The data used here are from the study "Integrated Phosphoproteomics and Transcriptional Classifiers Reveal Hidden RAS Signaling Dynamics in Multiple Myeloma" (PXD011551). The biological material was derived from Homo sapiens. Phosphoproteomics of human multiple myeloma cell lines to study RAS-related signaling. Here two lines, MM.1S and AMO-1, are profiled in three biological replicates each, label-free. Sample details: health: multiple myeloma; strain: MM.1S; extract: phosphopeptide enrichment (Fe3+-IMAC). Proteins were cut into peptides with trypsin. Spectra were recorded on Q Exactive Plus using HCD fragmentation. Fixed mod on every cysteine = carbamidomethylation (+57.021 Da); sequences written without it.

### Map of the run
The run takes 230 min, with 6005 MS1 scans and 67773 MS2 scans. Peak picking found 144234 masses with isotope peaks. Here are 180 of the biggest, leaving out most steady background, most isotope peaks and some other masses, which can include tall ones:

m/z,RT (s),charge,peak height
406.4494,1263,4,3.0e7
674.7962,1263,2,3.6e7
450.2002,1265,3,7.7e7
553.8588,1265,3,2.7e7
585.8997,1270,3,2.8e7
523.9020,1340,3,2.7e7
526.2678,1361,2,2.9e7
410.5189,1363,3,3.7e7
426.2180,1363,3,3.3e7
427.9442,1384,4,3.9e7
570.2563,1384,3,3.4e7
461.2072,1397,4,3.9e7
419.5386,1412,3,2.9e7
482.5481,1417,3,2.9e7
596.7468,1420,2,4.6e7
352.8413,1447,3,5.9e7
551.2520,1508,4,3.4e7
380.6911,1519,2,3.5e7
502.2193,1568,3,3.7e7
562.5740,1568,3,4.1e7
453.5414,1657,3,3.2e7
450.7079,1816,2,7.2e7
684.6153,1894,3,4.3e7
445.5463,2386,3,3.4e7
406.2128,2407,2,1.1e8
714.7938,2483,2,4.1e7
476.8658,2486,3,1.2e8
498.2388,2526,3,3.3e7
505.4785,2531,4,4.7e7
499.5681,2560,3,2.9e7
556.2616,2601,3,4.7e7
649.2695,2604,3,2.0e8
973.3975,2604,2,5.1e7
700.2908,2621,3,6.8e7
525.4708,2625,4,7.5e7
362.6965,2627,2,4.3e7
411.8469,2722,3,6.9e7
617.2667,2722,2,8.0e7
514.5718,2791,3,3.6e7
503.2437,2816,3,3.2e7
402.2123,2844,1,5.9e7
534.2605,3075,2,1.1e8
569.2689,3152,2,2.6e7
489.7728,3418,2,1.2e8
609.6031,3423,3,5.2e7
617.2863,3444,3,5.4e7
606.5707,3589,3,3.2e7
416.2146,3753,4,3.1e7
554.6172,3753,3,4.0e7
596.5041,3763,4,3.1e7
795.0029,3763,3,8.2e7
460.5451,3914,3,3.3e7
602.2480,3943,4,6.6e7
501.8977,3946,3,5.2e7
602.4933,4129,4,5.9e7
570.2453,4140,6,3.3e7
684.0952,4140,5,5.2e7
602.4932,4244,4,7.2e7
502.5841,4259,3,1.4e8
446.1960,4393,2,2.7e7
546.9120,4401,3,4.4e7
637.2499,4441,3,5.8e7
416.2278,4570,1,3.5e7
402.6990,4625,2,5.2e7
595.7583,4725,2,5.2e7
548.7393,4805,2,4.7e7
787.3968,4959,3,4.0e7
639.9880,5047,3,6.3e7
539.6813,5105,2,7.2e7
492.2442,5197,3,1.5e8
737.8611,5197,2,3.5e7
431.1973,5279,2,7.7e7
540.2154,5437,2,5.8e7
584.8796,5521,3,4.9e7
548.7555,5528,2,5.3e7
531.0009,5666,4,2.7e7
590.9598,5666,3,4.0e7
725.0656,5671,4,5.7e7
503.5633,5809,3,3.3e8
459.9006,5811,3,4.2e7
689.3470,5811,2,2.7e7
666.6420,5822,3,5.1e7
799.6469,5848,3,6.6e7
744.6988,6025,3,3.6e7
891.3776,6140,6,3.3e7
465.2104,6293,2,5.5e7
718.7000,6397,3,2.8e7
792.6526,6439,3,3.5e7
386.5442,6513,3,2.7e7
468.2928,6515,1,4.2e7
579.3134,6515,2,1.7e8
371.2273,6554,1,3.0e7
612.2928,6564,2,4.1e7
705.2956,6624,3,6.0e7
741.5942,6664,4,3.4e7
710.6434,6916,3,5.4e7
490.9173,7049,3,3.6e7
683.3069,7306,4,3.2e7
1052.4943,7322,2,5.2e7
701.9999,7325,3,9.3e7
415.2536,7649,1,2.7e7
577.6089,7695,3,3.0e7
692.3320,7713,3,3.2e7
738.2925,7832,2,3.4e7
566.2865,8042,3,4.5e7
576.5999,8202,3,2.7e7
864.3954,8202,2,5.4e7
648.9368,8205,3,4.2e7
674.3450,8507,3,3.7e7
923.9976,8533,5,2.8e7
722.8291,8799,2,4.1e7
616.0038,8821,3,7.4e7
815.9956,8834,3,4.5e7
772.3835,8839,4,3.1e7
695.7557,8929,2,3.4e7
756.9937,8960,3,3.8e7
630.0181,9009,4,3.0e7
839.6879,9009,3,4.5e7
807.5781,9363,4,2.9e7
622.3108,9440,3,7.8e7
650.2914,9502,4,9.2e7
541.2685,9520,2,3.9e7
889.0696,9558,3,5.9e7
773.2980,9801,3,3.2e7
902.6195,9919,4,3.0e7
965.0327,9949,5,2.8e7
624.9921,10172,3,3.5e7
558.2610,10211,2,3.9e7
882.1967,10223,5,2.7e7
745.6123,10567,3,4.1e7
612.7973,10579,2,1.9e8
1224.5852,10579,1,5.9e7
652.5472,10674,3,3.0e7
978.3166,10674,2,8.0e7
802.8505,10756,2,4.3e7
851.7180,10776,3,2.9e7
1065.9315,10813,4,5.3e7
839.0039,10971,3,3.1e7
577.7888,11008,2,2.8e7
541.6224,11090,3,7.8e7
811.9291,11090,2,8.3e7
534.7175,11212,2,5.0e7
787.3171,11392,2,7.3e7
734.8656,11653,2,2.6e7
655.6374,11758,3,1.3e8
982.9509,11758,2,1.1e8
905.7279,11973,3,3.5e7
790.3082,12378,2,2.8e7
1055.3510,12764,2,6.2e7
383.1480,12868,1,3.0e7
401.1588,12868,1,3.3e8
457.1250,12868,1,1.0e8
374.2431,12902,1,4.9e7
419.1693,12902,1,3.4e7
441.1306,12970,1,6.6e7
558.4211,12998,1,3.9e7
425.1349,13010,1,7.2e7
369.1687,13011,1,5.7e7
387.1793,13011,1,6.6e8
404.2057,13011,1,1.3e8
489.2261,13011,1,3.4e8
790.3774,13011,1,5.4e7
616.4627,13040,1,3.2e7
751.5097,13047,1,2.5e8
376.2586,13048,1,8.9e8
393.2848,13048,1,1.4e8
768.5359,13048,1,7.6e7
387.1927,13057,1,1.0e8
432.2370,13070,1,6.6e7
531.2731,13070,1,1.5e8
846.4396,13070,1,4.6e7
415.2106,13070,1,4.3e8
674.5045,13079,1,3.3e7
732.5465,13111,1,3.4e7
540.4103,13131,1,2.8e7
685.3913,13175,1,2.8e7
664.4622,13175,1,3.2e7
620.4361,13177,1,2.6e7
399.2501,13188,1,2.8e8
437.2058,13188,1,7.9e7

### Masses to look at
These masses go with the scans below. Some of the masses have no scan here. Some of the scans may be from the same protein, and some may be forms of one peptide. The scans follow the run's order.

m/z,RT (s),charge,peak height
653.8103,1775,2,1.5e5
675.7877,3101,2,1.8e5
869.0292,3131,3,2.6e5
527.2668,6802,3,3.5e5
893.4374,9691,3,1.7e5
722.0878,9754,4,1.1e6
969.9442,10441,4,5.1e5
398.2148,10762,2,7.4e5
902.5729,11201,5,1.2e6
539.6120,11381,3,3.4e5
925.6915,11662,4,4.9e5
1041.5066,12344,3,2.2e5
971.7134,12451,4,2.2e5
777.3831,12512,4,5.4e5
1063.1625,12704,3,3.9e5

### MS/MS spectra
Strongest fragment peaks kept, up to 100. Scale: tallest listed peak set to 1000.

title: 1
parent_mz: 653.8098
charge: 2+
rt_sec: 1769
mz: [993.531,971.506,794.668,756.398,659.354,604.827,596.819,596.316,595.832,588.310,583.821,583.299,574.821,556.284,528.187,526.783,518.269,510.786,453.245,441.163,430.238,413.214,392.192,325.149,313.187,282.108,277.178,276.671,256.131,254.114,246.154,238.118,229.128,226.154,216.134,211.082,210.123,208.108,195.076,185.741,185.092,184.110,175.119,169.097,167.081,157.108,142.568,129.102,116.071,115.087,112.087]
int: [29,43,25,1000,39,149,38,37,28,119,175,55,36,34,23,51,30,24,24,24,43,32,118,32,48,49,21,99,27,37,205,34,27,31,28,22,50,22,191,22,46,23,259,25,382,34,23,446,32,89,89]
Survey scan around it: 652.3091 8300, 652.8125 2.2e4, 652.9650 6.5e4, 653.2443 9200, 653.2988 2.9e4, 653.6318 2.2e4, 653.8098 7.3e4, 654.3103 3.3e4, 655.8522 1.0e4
Top hit: ASPS[Phospho]KPASAPASR
Confidence in the match: favoured, 75%
Other contenders: AS[Phospho]PSKPASAPASR, outside chance, 20%
The doubt is over which residue is modified.
Fragment assignments for the first candidate:
112.087 → immonium R-NH3
157.108 → y1-H2O
175.119 → y1
238.118 → b3-H2O
256.131 → b3
325.149 → b4-H3PO4
413.214 → y4-NH3
430.238 → y4
453.245 → b5-H3PO4
588.310 → y6
604.827 → prec-H3PO4 2+
659.354 → y7
756.398 → y8

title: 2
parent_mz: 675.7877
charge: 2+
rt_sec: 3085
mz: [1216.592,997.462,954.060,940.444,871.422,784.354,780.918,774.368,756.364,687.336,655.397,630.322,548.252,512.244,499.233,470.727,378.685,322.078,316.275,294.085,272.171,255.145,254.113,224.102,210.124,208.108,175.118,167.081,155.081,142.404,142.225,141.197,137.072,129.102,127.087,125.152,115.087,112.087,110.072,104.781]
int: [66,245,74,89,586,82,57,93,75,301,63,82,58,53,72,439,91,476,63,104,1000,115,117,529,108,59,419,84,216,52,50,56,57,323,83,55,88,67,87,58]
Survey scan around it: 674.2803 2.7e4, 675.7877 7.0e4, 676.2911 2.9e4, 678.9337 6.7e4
Top hit: GTPGS[Phospho]PSGTQEPR
Confidence in the match: secure, 99%
Fragment assignments:
112.087 → immonium R-NH3
127.087 → int(PG-CO)
155.081 → int(PG)
175.118 → y1
255.145 → y2-NH3
272.171 → y2
322.078 → int(PGS[Phospho])
378.685 → y7-H2O 2+
470.727 → y9-H3PO4 2+
499.233 → y10-H3PO4 2+
512.244 → y4-NH3
630.322 → y5
687.336 → y6
756.364 → y7-H2O
774.368 → y7
871.422 → y8
940.444 → y9-H3PO4
997.462 → y10-H3PO4

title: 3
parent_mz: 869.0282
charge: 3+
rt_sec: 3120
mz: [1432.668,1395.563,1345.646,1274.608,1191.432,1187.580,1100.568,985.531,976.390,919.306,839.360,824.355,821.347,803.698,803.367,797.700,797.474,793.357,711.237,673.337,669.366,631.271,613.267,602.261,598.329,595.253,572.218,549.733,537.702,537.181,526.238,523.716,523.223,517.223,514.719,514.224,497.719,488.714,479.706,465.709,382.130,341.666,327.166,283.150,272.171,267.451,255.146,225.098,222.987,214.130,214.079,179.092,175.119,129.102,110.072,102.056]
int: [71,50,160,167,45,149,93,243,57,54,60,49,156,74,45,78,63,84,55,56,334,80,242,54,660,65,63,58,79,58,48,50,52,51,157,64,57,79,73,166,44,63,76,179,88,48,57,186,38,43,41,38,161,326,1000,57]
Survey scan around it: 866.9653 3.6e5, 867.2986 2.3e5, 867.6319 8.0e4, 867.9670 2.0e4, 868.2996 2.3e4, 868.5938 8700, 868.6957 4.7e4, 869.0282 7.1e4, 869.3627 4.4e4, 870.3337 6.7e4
Top hit: no reliable match

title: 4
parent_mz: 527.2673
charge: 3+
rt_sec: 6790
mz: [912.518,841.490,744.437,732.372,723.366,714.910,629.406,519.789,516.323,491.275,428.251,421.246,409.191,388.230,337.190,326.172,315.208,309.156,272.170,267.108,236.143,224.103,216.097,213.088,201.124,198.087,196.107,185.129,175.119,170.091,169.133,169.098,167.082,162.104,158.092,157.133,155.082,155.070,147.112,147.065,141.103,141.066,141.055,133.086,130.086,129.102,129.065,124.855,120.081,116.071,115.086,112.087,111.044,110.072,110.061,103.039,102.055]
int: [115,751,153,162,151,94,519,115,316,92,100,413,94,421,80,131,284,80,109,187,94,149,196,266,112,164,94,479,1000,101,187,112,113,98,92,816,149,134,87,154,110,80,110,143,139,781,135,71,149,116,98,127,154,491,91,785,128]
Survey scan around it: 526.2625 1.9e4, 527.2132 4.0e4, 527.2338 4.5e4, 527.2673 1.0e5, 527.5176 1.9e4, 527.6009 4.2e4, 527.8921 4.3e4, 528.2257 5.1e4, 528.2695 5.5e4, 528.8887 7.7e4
Top hit: LATNTS[Phospho]APDLKNVR
Confidence in the match: favoured, 75%
Other contenders: LAT[Phospho]NTSAPDLKNVR, outside chance, 10%; LATNT[Phospho]SAPDLKNVR, outside chance, 10%
The doubt is over which residue is modified.
Fragment assignments for the first candidate:
112.087 → immonium R-NH3
141.103 → int(AP-CO)
157.133 → a2
158.092 → y1-NH3
169.098 → int(AP)
175.119 → y1
185.129 → b2
198.087 → int(TN-H2O)
213.088 → int(PD)
216.097 → int(TN)
315.208 → y5 2+
326.172 → int(PDL)
388.230 → y3
421.246 → y7 2+
491.275 → y9-H3PO4 2+
516.323 → y4
629.406 → y5
744.437 → y6
841.490 → y7
912.518 → y8

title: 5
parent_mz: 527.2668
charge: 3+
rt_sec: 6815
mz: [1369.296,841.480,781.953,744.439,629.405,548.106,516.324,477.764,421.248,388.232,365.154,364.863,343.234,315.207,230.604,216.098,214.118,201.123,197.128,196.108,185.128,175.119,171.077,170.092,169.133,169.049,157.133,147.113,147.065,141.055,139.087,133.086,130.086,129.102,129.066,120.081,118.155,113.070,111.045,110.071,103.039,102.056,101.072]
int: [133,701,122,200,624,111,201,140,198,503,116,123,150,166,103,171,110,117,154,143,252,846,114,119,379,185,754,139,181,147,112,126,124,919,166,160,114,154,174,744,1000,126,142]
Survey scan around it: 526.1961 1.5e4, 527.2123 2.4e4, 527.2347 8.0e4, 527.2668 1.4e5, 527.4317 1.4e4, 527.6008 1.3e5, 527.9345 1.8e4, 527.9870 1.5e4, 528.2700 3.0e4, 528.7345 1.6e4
Top hit: LAT[Phospho]NTSAPDLKNVR
Confidence in the match: outside chance, 35%
Other contenders: LATNTS[Phospho]APDLKNVR, outside chance, 30%; LATNT[Phospho]SAPDLKNVR, outside chance, 30%
The doubt is over which residue is modified.
Fragment assignments for the first candidate:
157.133 → a2
175.119 → y1
185.128 → b2
315.207 → y5 2+
388.232 → y3
421.248 → y7 2+
516.324 → y4
629.405 → y5
744.439 → y6
841.480 → y7

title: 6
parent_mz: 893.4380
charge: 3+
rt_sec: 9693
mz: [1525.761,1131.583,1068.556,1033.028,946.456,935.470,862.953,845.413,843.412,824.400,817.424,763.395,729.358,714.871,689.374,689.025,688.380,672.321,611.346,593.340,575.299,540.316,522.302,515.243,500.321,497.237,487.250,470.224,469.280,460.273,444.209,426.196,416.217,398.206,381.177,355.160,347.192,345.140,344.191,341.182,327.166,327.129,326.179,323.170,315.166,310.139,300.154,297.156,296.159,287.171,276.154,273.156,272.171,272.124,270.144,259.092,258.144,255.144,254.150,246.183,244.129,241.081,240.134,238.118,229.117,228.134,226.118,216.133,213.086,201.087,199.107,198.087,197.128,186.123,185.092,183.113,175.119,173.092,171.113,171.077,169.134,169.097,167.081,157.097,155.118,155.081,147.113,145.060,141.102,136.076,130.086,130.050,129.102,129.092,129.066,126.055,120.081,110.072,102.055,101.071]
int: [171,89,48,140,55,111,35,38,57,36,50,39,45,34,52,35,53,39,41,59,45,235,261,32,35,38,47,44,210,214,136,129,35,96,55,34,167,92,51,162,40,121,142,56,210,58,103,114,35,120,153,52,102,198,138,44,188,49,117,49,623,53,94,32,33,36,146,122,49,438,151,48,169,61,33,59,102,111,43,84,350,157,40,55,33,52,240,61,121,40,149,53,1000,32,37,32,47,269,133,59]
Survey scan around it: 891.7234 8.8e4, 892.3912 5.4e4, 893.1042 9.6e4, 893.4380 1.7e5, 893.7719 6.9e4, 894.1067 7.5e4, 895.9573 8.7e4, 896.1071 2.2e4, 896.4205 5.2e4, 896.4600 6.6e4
Top hit: SGVAEAPVGSKAPS[Phospho]IDGKEELDLAEK at M+1
Confidence in the match: secure, 99%
Fragment assignments:
102.055 → immonium E
129.102 → y1-H2O
130.086 → y1-NH3
145.060 → b2
147.113 → y1
216.133 → a3
226.118 → b3-H2O
228.134 → int(GVA)
244.129 → b3
254.150 → int(PVG)
255.144 → int(GSK-H2O)
258.144 → y2-H2O
272.124 → int(AEA)
273.156 → int(GSK)
276.154 → y2
287.171 → a4
297.156 → b4-H2O
300.154 → int(VAE)
315.166 → b4
341.182 → int(PVGS)
344.191 → int(GSKA)
347.192 → y3
426.196 → b5-H2O
444.209 → b5
460.273 → y4
487.250 → a6
497.237 → b6-H2O
515.243 → b6
575.299 → y5
688.380 → y6
714.871 → y13-H3PO4 2+
763.395 → y14-H3PO4 2+
817.424 → y7
862.953 → y16-H3PO4 2+
946.456 → y8
1033.028 → y20-H3PO4 2+
1068.556 → y21-H3PO4 2+
1131.583 → y10
1525.761 → y14-H3PO4

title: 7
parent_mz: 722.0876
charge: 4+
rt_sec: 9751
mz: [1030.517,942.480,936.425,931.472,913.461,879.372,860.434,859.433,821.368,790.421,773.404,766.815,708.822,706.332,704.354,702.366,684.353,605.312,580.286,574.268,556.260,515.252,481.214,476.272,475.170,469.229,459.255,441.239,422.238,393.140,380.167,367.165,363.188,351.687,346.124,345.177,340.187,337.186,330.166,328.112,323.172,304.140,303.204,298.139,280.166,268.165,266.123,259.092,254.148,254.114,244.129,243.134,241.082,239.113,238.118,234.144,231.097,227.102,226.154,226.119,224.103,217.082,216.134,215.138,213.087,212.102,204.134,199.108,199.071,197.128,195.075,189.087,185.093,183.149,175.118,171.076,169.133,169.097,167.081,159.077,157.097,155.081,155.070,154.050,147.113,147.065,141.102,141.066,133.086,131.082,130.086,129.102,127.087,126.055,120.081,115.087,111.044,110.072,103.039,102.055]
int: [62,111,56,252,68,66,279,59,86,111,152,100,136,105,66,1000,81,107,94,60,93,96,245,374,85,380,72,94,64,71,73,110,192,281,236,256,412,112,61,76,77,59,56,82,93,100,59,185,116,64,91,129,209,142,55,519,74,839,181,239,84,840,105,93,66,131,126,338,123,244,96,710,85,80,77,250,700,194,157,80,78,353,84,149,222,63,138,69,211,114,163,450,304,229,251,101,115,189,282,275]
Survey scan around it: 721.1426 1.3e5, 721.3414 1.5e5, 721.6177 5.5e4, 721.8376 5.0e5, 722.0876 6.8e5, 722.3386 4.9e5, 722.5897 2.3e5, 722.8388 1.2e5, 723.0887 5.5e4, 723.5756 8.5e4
Top hit: SEEETS[Phospho]PLVTHQNPAGPVASAPELESK at M+1
Confidence in the match: favoured, 80%
Other contenders: SEEET[Phospho]SPLVTHQNPAGPVASAPELESK at M+1, outside chance, 10%; SEEETSPLVT[Phospho]HQNPAGPVASAPELESK at M+1, outside chance, 5%
The doubt is over which residue is modified.
Fragment assignments for the first candidate:
102.055 → immonium E
110.072 → immonium H
129.102 → y1-H2O
130.086 → y1-NH3
147.113 → y1
189.087 → a2
199.071 → b2-H2O
216.134 → y2-H2O
217.082 → b2
226.119 → int(PAG)
234.144 → y2
254.148 → int(GPV)
268.165 → int(PVA)
298.139 → int(APE)
323.172 → int(PAGP)
328.112 → b3-H2O
330.166 → int(LES)
340.187 → int(PEL)
345.177 → y3-H2O
346.124 → b3
351.687 → y6 2+
363.188 → y3
380.167 → int(HQN)
422.238 → int(PAGPV)
469.229 → int(PELE)
475.170 → b4
476.272 → y4
481.214 → int(THQN)
556.260 → int(PELES)
605.312 → y5
684.353 → y6-H2O
702.366 → y6
766.815 → b13 2+
773.404 → y7
860.434 → y8
879.372 → b16 2+
913.461 → y9-H2O
931.472 → y9

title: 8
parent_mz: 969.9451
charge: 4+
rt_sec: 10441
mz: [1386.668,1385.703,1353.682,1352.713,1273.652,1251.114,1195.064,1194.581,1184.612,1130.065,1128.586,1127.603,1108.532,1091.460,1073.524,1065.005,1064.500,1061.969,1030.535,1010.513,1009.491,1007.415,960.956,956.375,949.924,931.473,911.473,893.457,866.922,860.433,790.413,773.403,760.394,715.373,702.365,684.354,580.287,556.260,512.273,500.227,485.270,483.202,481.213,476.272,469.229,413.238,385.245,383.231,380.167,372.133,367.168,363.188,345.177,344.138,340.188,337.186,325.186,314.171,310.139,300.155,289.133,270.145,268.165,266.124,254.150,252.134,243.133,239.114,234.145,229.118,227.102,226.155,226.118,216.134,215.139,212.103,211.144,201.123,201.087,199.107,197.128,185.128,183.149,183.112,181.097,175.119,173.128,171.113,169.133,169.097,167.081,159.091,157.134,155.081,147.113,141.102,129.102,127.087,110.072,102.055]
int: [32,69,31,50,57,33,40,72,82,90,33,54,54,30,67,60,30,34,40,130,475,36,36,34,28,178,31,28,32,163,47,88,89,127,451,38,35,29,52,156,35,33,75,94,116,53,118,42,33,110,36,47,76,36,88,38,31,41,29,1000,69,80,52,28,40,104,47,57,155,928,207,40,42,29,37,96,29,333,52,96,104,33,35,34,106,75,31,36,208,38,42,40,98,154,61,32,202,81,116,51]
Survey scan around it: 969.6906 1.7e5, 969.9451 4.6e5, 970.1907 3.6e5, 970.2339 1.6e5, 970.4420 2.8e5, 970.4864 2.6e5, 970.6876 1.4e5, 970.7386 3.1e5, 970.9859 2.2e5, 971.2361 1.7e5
Top hit: VEAIPNCKS[Phospho]EEETS[Phospho]PLVTHQNPAGPVASAPELESK at M+1
Confidence in the match: outside chance, 35%
Other contenders: VEAIPNCKSEEET[Phospho]S[Phospho]PLVTHQNPAGPVASAPELESK at M+1, outside chance, 20%; VEAIPNCKSEEETS[Phospho]PLVT[Phospho]HQNPAGPVASAPELESK at M+1, outside chance, 20%; VEAIPNCKS[Phospho]EEET[Phospho]SPLVTHQNPAGPVASAPELESK at M+1, outside chance, 5%
The doubt is over which residue is modified.
Fragment assignments for the first candidate:
102.055 → immonium E
110.072 → immonium H
127.087 → int(GP-CO)
129.102 → y1-H2O
141.102 → int(PA-CO)
147.113 → y1
155.081 → int(GP)
157.134 → int(AI-CO)
169.097 → int(PA)
169.133 → int(PV-CO)
171.113 → int(VA)
183.149 → int(IP-CO)
185.128 → int(AI)
197.128 → int(PV)
199.107 → int(PE-CO)
201.087 → int(EA)
201.123 → a2
211.144 → int(IP)
212.103 → int(PN)
215.139 → int(EL-CO)
216.134 → y2-H2O
226.118 → int(PAG)
227.102 → int(PE)
229.118 → b2
234.145 → y2
239.114 → int(TH)
243.133 → int(EL)
254.150 → int(GPV)
266.124 → int(HQ)
268.165 → int(PVA)
289.133 → int(CK)
300.155 → b3
314.171 → int(EAI)
325.186 → int(IPN)
340.188 → int(PEL)
345.177 → y3-H2O
363.188 → y3
372.133 → int(PNC)
380.167 → int(HQN)
385.245 → a4
413.238 → b4
469.229 → int(PELE)
476.272 → y4
481.213 → int(THQN)
500.227 → int(PNCK)
556.260 → int(PELES)
684.354 → y6-H2O
702.365 → y6
773.403 → y7
860.433 → y8
931.473 → y9
1030.535 → y10
1127.603 → y11
1184.612 → y12
1352.713 → y14

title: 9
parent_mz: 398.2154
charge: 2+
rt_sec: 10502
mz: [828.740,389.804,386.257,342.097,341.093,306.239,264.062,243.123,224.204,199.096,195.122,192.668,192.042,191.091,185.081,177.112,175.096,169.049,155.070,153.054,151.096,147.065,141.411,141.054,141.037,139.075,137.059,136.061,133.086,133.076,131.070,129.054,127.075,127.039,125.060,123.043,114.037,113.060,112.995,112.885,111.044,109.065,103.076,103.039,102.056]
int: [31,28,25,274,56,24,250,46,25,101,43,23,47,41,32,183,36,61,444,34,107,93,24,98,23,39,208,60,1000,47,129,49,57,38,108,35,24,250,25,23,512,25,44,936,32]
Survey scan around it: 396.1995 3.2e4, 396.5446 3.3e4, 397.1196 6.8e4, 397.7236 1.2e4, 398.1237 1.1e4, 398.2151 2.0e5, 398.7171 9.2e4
Top hit: unknown

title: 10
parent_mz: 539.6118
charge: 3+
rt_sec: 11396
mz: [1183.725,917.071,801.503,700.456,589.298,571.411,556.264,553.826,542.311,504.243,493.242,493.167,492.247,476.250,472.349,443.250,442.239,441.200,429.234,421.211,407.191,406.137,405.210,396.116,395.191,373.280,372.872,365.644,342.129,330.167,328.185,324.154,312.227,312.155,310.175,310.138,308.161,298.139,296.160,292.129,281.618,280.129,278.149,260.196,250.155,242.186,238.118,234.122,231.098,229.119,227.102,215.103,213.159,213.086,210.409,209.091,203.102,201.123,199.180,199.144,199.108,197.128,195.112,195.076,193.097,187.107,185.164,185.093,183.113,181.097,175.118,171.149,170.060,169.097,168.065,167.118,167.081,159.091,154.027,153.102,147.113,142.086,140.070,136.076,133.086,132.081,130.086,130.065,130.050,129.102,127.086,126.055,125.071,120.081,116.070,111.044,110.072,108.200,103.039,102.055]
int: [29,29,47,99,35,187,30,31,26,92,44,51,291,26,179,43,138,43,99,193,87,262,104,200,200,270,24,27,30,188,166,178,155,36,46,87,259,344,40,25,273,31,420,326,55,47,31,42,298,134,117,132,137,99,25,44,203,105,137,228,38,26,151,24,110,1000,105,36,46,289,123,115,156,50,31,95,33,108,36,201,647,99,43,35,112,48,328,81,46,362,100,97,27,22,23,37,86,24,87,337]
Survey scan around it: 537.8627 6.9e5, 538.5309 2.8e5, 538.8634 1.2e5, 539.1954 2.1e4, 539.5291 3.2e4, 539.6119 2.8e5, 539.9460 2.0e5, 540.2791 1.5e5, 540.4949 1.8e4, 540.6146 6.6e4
Top hit: DVT[Phospho]PPPETEVVLIK
Confidence in the match: secure, 99%
Fragment assignments:
102.055 → immonium E
129.102 → y1-H2O
130.086 → y1-NH3
147.113 → y1
187.107 → a2
215.103 → b2
242.186 → y2-H2O
260.196 → y2
298.139 → b3-H3PO4
310.175 → int(EVV-H2O)
312.155 → int(TEV-H2O)
312.227 → int(VVL)
324.154 → int(PPE)
328.185 → int(EVV)
330.167 → int(TEV)
373.280 → y3
395.191 → b4-H3PO4
396.116 → b3
429.234 → int(TEVV)
472.349 → y4
492.247 → b5-H3PO4
493.167 → b4
553.826 → y10-H2O 2+
556.264 → int(PETEV)
571.411 → y5
589.298 → b6-H3PO4
700.456 → y6
801.503 → y7

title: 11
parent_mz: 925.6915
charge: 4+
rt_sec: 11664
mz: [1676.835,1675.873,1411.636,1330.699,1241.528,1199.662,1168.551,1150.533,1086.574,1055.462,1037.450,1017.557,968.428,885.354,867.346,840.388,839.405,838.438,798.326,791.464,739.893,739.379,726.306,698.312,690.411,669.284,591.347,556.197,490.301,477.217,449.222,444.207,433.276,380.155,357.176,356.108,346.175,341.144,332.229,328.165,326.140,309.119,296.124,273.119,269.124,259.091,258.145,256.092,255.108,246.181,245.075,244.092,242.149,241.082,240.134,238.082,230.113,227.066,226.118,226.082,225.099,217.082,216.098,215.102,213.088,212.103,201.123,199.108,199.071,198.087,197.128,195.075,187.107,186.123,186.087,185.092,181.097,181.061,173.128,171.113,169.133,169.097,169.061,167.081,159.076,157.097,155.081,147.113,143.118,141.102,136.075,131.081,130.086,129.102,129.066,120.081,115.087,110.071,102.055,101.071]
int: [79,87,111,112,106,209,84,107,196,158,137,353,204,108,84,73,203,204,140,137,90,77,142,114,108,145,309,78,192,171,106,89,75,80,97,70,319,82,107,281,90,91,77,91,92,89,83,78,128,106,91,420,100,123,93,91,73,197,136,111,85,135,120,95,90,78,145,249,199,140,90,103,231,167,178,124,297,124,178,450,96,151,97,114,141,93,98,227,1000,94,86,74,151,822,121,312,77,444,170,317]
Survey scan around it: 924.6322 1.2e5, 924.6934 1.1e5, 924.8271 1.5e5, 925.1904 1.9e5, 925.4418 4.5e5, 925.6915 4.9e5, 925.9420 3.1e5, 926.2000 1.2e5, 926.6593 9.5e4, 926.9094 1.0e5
Top hit: GISEDSHLESLQDVGQSAAPTFMIS[Phospho]PETVTGTGKK at M+2
Confidence in the match: secure, 99%
Fragment assignments:
101.071 → immonium Q
102.055 → immonium E
110.071 → immonium H
120.081 → immonium F
129.102 → y1-H2O
130.086 → y1-NH3
143.118 → a2
147.113 → y1
171.113 → b2
198.087 → int(GTG-H2O)
212.103 → int(SAA-H2O)
216.098 → int(GTG)
230.113 → int(SAA)
240.134 → b3-H2O
255.108 → int(GQS-H2O)
258.145 → b3
273.119 → int(GQS)
328.165 → int(PTF-H2O)
332.229 → y3
346.175 → int(PTF)
357.176 → int(LQD)
433.276 → y4
444.207 → int(SLQD)
477.217 → int(PTFM)
490.301 → y5
591.347 → y6
690.411 → y7
698.312 → a7
726.306 → b7
739.379 → y14-H3PO4 2+
791.464 → y8
838.438 → y16-H3PO4 2+
968.428 → b9
1017.557 → y10
1037.450 → b10-H2O
1055.462 → b10
1086.574 → y11-H3PO4
1150.533 → b11-H2O
1168.551 → b11
1199.662 → y12-H3PO4
1330.699 → y13-H3PO4
1411.636 → b13
1675.873 → y16-H3PO4

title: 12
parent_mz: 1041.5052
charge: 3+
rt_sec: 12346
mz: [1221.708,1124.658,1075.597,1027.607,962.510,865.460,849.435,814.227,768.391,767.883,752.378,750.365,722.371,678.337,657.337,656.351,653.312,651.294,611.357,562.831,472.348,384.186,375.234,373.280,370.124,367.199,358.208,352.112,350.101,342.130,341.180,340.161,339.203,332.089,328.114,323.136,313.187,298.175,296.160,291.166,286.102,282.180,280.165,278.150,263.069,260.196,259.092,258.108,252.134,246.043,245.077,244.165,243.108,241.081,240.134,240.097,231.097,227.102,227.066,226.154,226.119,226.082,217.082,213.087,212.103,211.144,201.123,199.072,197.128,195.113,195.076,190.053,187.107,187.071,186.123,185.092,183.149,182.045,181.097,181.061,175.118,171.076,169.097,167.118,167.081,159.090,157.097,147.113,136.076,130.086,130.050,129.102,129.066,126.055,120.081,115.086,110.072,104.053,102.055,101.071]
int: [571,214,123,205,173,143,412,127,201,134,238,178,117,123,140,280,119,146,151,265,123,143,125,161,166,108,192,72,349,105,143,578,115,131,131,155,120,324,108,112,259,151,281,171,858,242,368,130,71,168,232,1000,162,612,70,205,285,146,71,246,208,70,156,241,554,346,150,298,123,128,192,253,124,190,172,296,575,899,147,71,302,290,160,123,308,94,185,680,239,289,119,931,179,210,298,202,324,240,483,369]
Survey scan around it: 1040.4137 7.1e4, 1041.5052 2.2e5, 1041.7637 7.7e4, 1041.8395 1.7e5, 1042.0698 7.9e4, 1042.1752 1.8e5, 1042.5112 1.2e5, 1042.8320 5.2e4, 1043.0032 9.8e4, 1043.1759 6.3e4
Top hit: DM[Oxidation]SPLSETEMALGKDVT[Phospho]PPPETEVVLIK
Confidence in the match: uncertain, 40%
Other contenders: DM[Oxidation]SPLS[Phospho]ETEMALGKDVTPPPETEVVLIK, outside chance, 35%; DM[Oxidation]SPLSET[Phospho]EMALGKDVTPPPETEVVLIK, outside chance, 5%; DM[Oxidation]S[Phospho]PLSETEMALGKDVTPPPETEVVLIK, outside chance, 5%
The doubt is over which residue is modified.
Fragment assignments for the first candidate:
102.055 → immonium E
104.053 → immonium M
129.102 → y1-H2O
130.086 → y1-NH3
147.113 → y1
199.072 → b2-CH4SO
260.196 → y2
263.069 → b2
286.102 → b3-CH4SO
332.089 → b3-H2O
350.101 → b3
373.280 → y3
472.348 → y4
562.831 → y10 2+
611.357 → y11 2+
1027.607 → y9
1124.658 → y10
1221.708 → y11

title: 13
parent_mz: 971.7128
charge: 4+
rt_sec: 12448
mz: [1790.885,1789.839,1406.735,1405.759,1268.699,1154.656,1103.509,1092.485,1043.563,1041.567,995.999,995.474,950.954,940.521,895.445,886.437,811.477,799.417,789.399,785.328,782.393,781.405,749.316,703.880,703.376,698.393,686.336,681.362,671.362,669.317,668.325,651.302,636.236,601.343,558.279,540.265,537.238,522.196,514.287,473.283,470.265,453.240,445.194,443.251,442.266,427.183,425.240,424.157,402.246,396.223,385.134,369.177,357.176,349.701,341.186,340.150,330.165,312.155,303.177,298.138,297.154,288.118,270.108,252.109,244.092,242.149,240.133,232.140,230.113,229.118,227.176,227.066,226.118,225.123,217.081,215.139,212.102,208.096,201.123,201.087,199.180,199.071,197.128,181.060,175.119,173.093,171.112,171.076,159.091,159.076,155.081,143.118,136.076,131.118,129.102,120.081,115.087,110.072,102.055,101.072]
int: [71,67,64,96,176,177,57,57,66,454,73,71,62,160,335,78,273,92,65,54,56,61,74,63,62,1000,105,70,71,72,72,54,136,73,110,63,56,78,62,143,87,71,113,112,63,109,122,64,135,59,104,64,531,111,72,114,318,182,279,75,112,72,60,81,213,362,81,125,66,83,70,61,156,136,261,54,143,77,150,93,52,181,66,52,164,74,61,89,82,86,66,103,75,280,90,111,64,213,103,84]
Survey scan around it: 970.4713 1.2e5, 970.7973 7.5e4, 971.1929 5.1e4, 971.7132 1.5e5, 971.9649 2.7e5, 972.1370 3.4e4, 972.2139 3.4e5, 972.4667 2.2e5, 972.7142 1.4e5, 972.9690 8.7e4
Top hit: LQDISELLATGAGLS[Phospho]ESEAEPDGDHNITELPQAVAGR
Confidence in the match: uncertain, 45%
Other contenders: LQDISELLAT[Phospho]GAGLSESEAEPDGDHNITELPQAVAGR, outside chance, 35%; LQDISELLATGAGLSES[Phospho]EAEPDGDHNITELPQAVAGR, outside chance, 15%
The doubt is over which residue is modified.
Fragment assignments for the first candidate:
101.072 → immonium Q
102.055 → immonium E
110.072 → immonium H
143.118 → int(GL-CO)
155.081 → int(AT-H2O)
159.076 → int(TG)
171.112 → int(GL)
173.093 → int(AT)
175.119 → y1
197.128 → int(IT-H2O)
199.071 → int(SE-H2O)
199.180 → int(LL-CO)
201.087 → int(EA)
201.123 → int(IS)
212.102 → int(ATG-H2O)
215.139 → int(IT)
217.081 → int(SE)
225.123 → b2-NH3
226.118 → int(PQ)
227.176 → int(LL)
229.118 → int(DI)
230.113 → int(ATG)
232.140 → y2
242.149 → b2
244.092 → int(QD)
252.109 → int(HN)
270.108 → int(PDG)
288.118 → int(SEA)
297.154 → int(PQA)
298.138 → int(AEP)
303.177 → y3
312.155 → int(ISE-H2O)
330.165 → int(ISE)
340.150 → b3-NH3
341.186 → y7-NH3 2+
349.701 → y7 2+
357.176 → b3
385.134 → int(PDGD)
396.223 → int(PQAV)
402.246 → y4
424.157 → int(GDHN)
427.183 → int(EAEP)
442.266 → a4
443.251 → int(ISEL)
445.194 → int(DISE)
470.265 → b4
473.283 → y5
522.196 → int(PDGDH)
540.265 → b5-NH3
601.343 → y6
636.236 → int(PDGDHN)
668.325 → b6-H2O
681.362 → y7-NH3
686.336 → b6
698.393 → y7
703.376 → y13 2+
703.880 → y13 2+ M+1
781.405 → b7-H2O
782.393 → b7-NH3
789.399 → y15 2+
799.417 → b7
811.477 → y8
886.437 → y17-H2O 2+
895.445 → y17 2+
940.521 → y9
950.954 → y18-H2O 2+
1041.567 → y10
1154.656 → y11
1268.699 → y12
1405.759 → y13

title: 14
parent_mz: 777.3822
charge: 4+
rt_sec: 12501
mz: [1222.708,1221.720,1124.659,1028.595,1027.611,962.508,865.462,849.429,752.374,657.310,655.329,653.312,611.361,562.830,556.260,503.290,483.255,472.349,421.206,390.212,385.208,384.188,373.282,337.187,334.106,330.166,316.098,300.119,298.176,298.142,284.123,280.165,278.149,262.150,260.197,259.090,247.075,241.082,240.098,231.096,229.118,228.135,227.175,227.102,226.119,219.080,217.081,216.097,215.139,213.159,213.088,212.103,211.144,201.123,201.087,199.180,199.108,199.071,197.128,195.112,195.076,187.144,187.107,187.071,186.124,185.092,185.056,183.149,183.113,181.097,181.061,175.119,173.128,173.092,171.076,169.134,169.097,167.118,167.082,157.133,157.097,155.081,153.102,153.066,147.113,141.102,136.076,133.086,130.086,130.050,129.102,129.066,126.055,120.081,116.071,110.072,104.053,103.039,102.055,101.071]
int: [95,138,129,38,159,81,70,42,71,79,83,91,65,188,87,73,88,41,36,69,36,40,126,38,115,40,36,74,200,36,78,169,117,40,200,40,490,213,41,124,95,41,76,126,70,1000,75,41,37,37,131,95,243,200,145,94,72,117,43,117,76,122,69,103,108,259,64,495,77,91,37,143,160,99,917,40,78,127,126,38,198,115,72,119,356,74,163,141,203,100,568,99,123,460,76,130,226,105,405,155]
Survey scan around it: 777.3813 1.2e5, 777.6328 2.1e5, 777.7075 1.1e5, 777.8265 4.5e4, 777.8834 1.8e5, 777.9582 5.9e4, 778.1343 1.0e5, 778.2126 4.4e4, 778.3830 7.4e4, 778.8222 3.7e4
Top hit: DMSPLS[Phospho]ETEMALGKDVTPPPETEVVLIK
Confidence in the match: uncertain, 50%
Other contenders: DMSPLSET[Phospho]EMALGKDVTPPPETEVVLIK, outside chance, 15%; DMSPLSETEMALGKDVT[Phospho]PPPETEVVLIK, outside chance, 15%; DMS[Phospho]PLSETEMALGKDVTPPPETEVVLIK, outside chance, 5%
The doubt is over which residue is modified.
Fragment assignments for the first candidate:
102.055 → immonium E
104.053 → immonium M
129.102 → y1-H2O
130.086 → y1-NH3
147.113 → y1
187.144 → y3 2+
219.080 → a2
247.075 → b2
260.197 → y2
280.165 → int(SPL-H2O)
298.176 → int(SPL)
316.098 → b3-H2O
330.166 → int(TEV)
334.106 → b3
373.282 → y3
421.206 → int(PPPE)
472.349 → y4
556.260 → int(PETEV)
562.830 → y10 2+
611.361 → y11 2+
653.312 → int(PPETEV)
655.329 → int(PETEVV)
1027.611 → y9
1124.659 → y10
1221.720 → y11

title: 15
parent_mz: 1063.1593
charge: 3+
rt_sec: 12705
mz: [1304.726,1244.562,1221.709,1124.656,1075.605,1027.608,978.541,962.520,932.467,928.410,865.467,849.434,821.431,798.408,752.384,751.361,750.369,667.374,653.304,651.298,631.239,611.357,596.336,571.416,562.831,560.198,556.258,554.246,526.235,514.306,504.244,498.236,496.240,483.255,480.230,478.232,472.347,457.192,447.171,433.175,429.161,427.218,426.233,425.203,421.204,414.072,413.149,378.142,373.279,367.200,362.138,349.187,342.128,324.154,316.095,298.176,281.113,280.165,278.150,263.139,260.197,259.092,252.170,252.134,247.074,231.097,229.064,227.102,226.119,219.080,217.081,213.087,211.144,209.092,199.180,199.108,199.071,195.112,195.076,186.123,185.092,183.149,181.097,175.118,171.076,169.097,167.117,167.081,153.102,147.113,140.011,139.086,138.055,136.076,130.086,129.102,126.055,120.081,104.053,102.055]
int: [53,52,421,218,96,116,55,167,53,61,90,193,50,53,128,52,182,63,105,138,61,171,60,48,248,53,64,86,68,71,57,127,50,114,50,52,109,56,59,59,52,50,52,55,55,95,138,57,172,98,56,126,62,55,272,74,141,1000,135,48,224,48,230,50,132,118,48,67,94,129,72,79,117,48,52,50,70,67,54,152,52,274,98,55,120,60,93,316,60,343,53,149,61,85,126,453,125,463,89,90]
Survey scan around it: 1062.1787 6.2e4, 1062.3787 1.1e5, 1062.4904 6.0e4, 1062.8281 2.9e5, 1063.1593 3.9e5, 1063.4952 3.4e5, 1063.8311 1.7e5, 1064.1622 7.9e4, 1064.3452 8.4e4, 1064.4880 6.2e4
Top hit: DMS[Phospho]PLSETEMALGKDVT[Phospho]PPPETEVVLIK at M+1
Confidence in the match: outside chance, 35%
Other contenders: DMS[Phospho]PLS[Phospho]ETEMALGKDVTPPPETEVVLIK at M+1, outside chance, 35%; DMS[Phospho]PLSET[Phospho]EMALGKDVTPPPETEVVLIK at M+1, outside chance, 15%
The doubt is over which residue is modified.
Fragment assignments for the first candidate:
102.055 → immonium E
104.053 → immonium M
129.102 → y1-H2O
130.086 → y1-NH3
147.113 → y1
219.080 → a2
229.064 → b2-H2O
247.074 → b2
260.197 → y2
280.165 → int(PLS-H2O)
298.176 → int(PLS)
316.095 → b3-H3PO4
324.154 → int(PPE)
362.138 → int(TEM)
373.279 → y3
378.142 → int(S[Phospho]PL)
413.149 → b4-H3PO4
414.072 → b3
421.204 → int(PPPE)
425.203 → int(PPET)
427.218 → int(PLSE)
433.175 → int(TEMA)
447.171 → int(SETE)
457.192 → int(PETE)
472.347 → y4
514.306 → y9 2+
526.235 → b5-H3PO4
554.246 → int(PPETE)
556.258 → int(PETEV)
562.831 → y10 2+
571.416 → y5
611.357 → y11 2+
651.298 → int(PPPETE)
1027.608 → y9
1124.656 → y10
1221.709 → y11

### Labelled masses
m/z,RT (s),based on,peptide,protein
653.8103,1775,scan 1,ASPS[Phospho]KPASAPASR (site uncertain),MAP4
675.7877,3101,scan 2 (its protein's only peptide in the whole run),GTPGS[Phospho]PSGTQEPR,SNAPC4 (rests on one peptide)
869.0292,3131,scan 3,unlabelled,-
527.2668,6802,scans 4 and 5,LATNTS[Phospho]APDLKNVR (site uncertain),MAP4
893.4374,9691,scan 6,SGVAEAPVGSKAPS[Phospho]IDGKEELDLAEK at M+1,BRD8 (or a close relative)
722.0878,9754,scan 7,SEEETS[Phospho]PLVTHQNPAGPVASAPELESK at M+1 (site uncertain),SLC1A4
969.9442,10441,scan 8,VEAIPNCKS[Phospho]EEETS[Phospho]PLVTHQNPAGPVASAPELESK at M+1 (only a guess),"SLC1A4, if the peptide is right"
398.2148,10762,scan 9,unlabelled,-
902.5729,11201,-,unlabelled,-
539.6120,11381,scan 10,DVT[Phospho]PPPETEVVLIK,MAP4
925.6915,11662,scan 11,GISEDSHLESLQDVGQSAAPTFMIS[Phospho]PETVTGTGKK at M+2,MAP4
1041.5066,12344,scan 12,DM[Oxidation]SPLSETEMALGKDVT[Phospho]PPPETEVVLIK (site uncertain),MAP4
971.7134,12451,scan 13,LQDISELLATGAGLS[Phospho]ESEAEPDGDHNITELPQAVAGR (site uncertain),PPAN
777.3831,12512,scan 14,DMSPLS[Phospho]ETEMALGKDVTPPPETEVVLIK (site uncertain),MAP4
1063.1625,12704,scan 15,DMS[Phospho]PLSETEMALGKDVT[Phospho]PPPETEVVLIK at M+1 (site uncertain),MAP4

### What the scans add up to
- Scans 1, 4, 5, 10, 11, 12, 14 and 15: 5 peptides of Microtubule-associated protein 4 (MAP4, P27816). These scans cover residues 505-532, 600-634, 786-798 and 923-936 of its 1152 residues.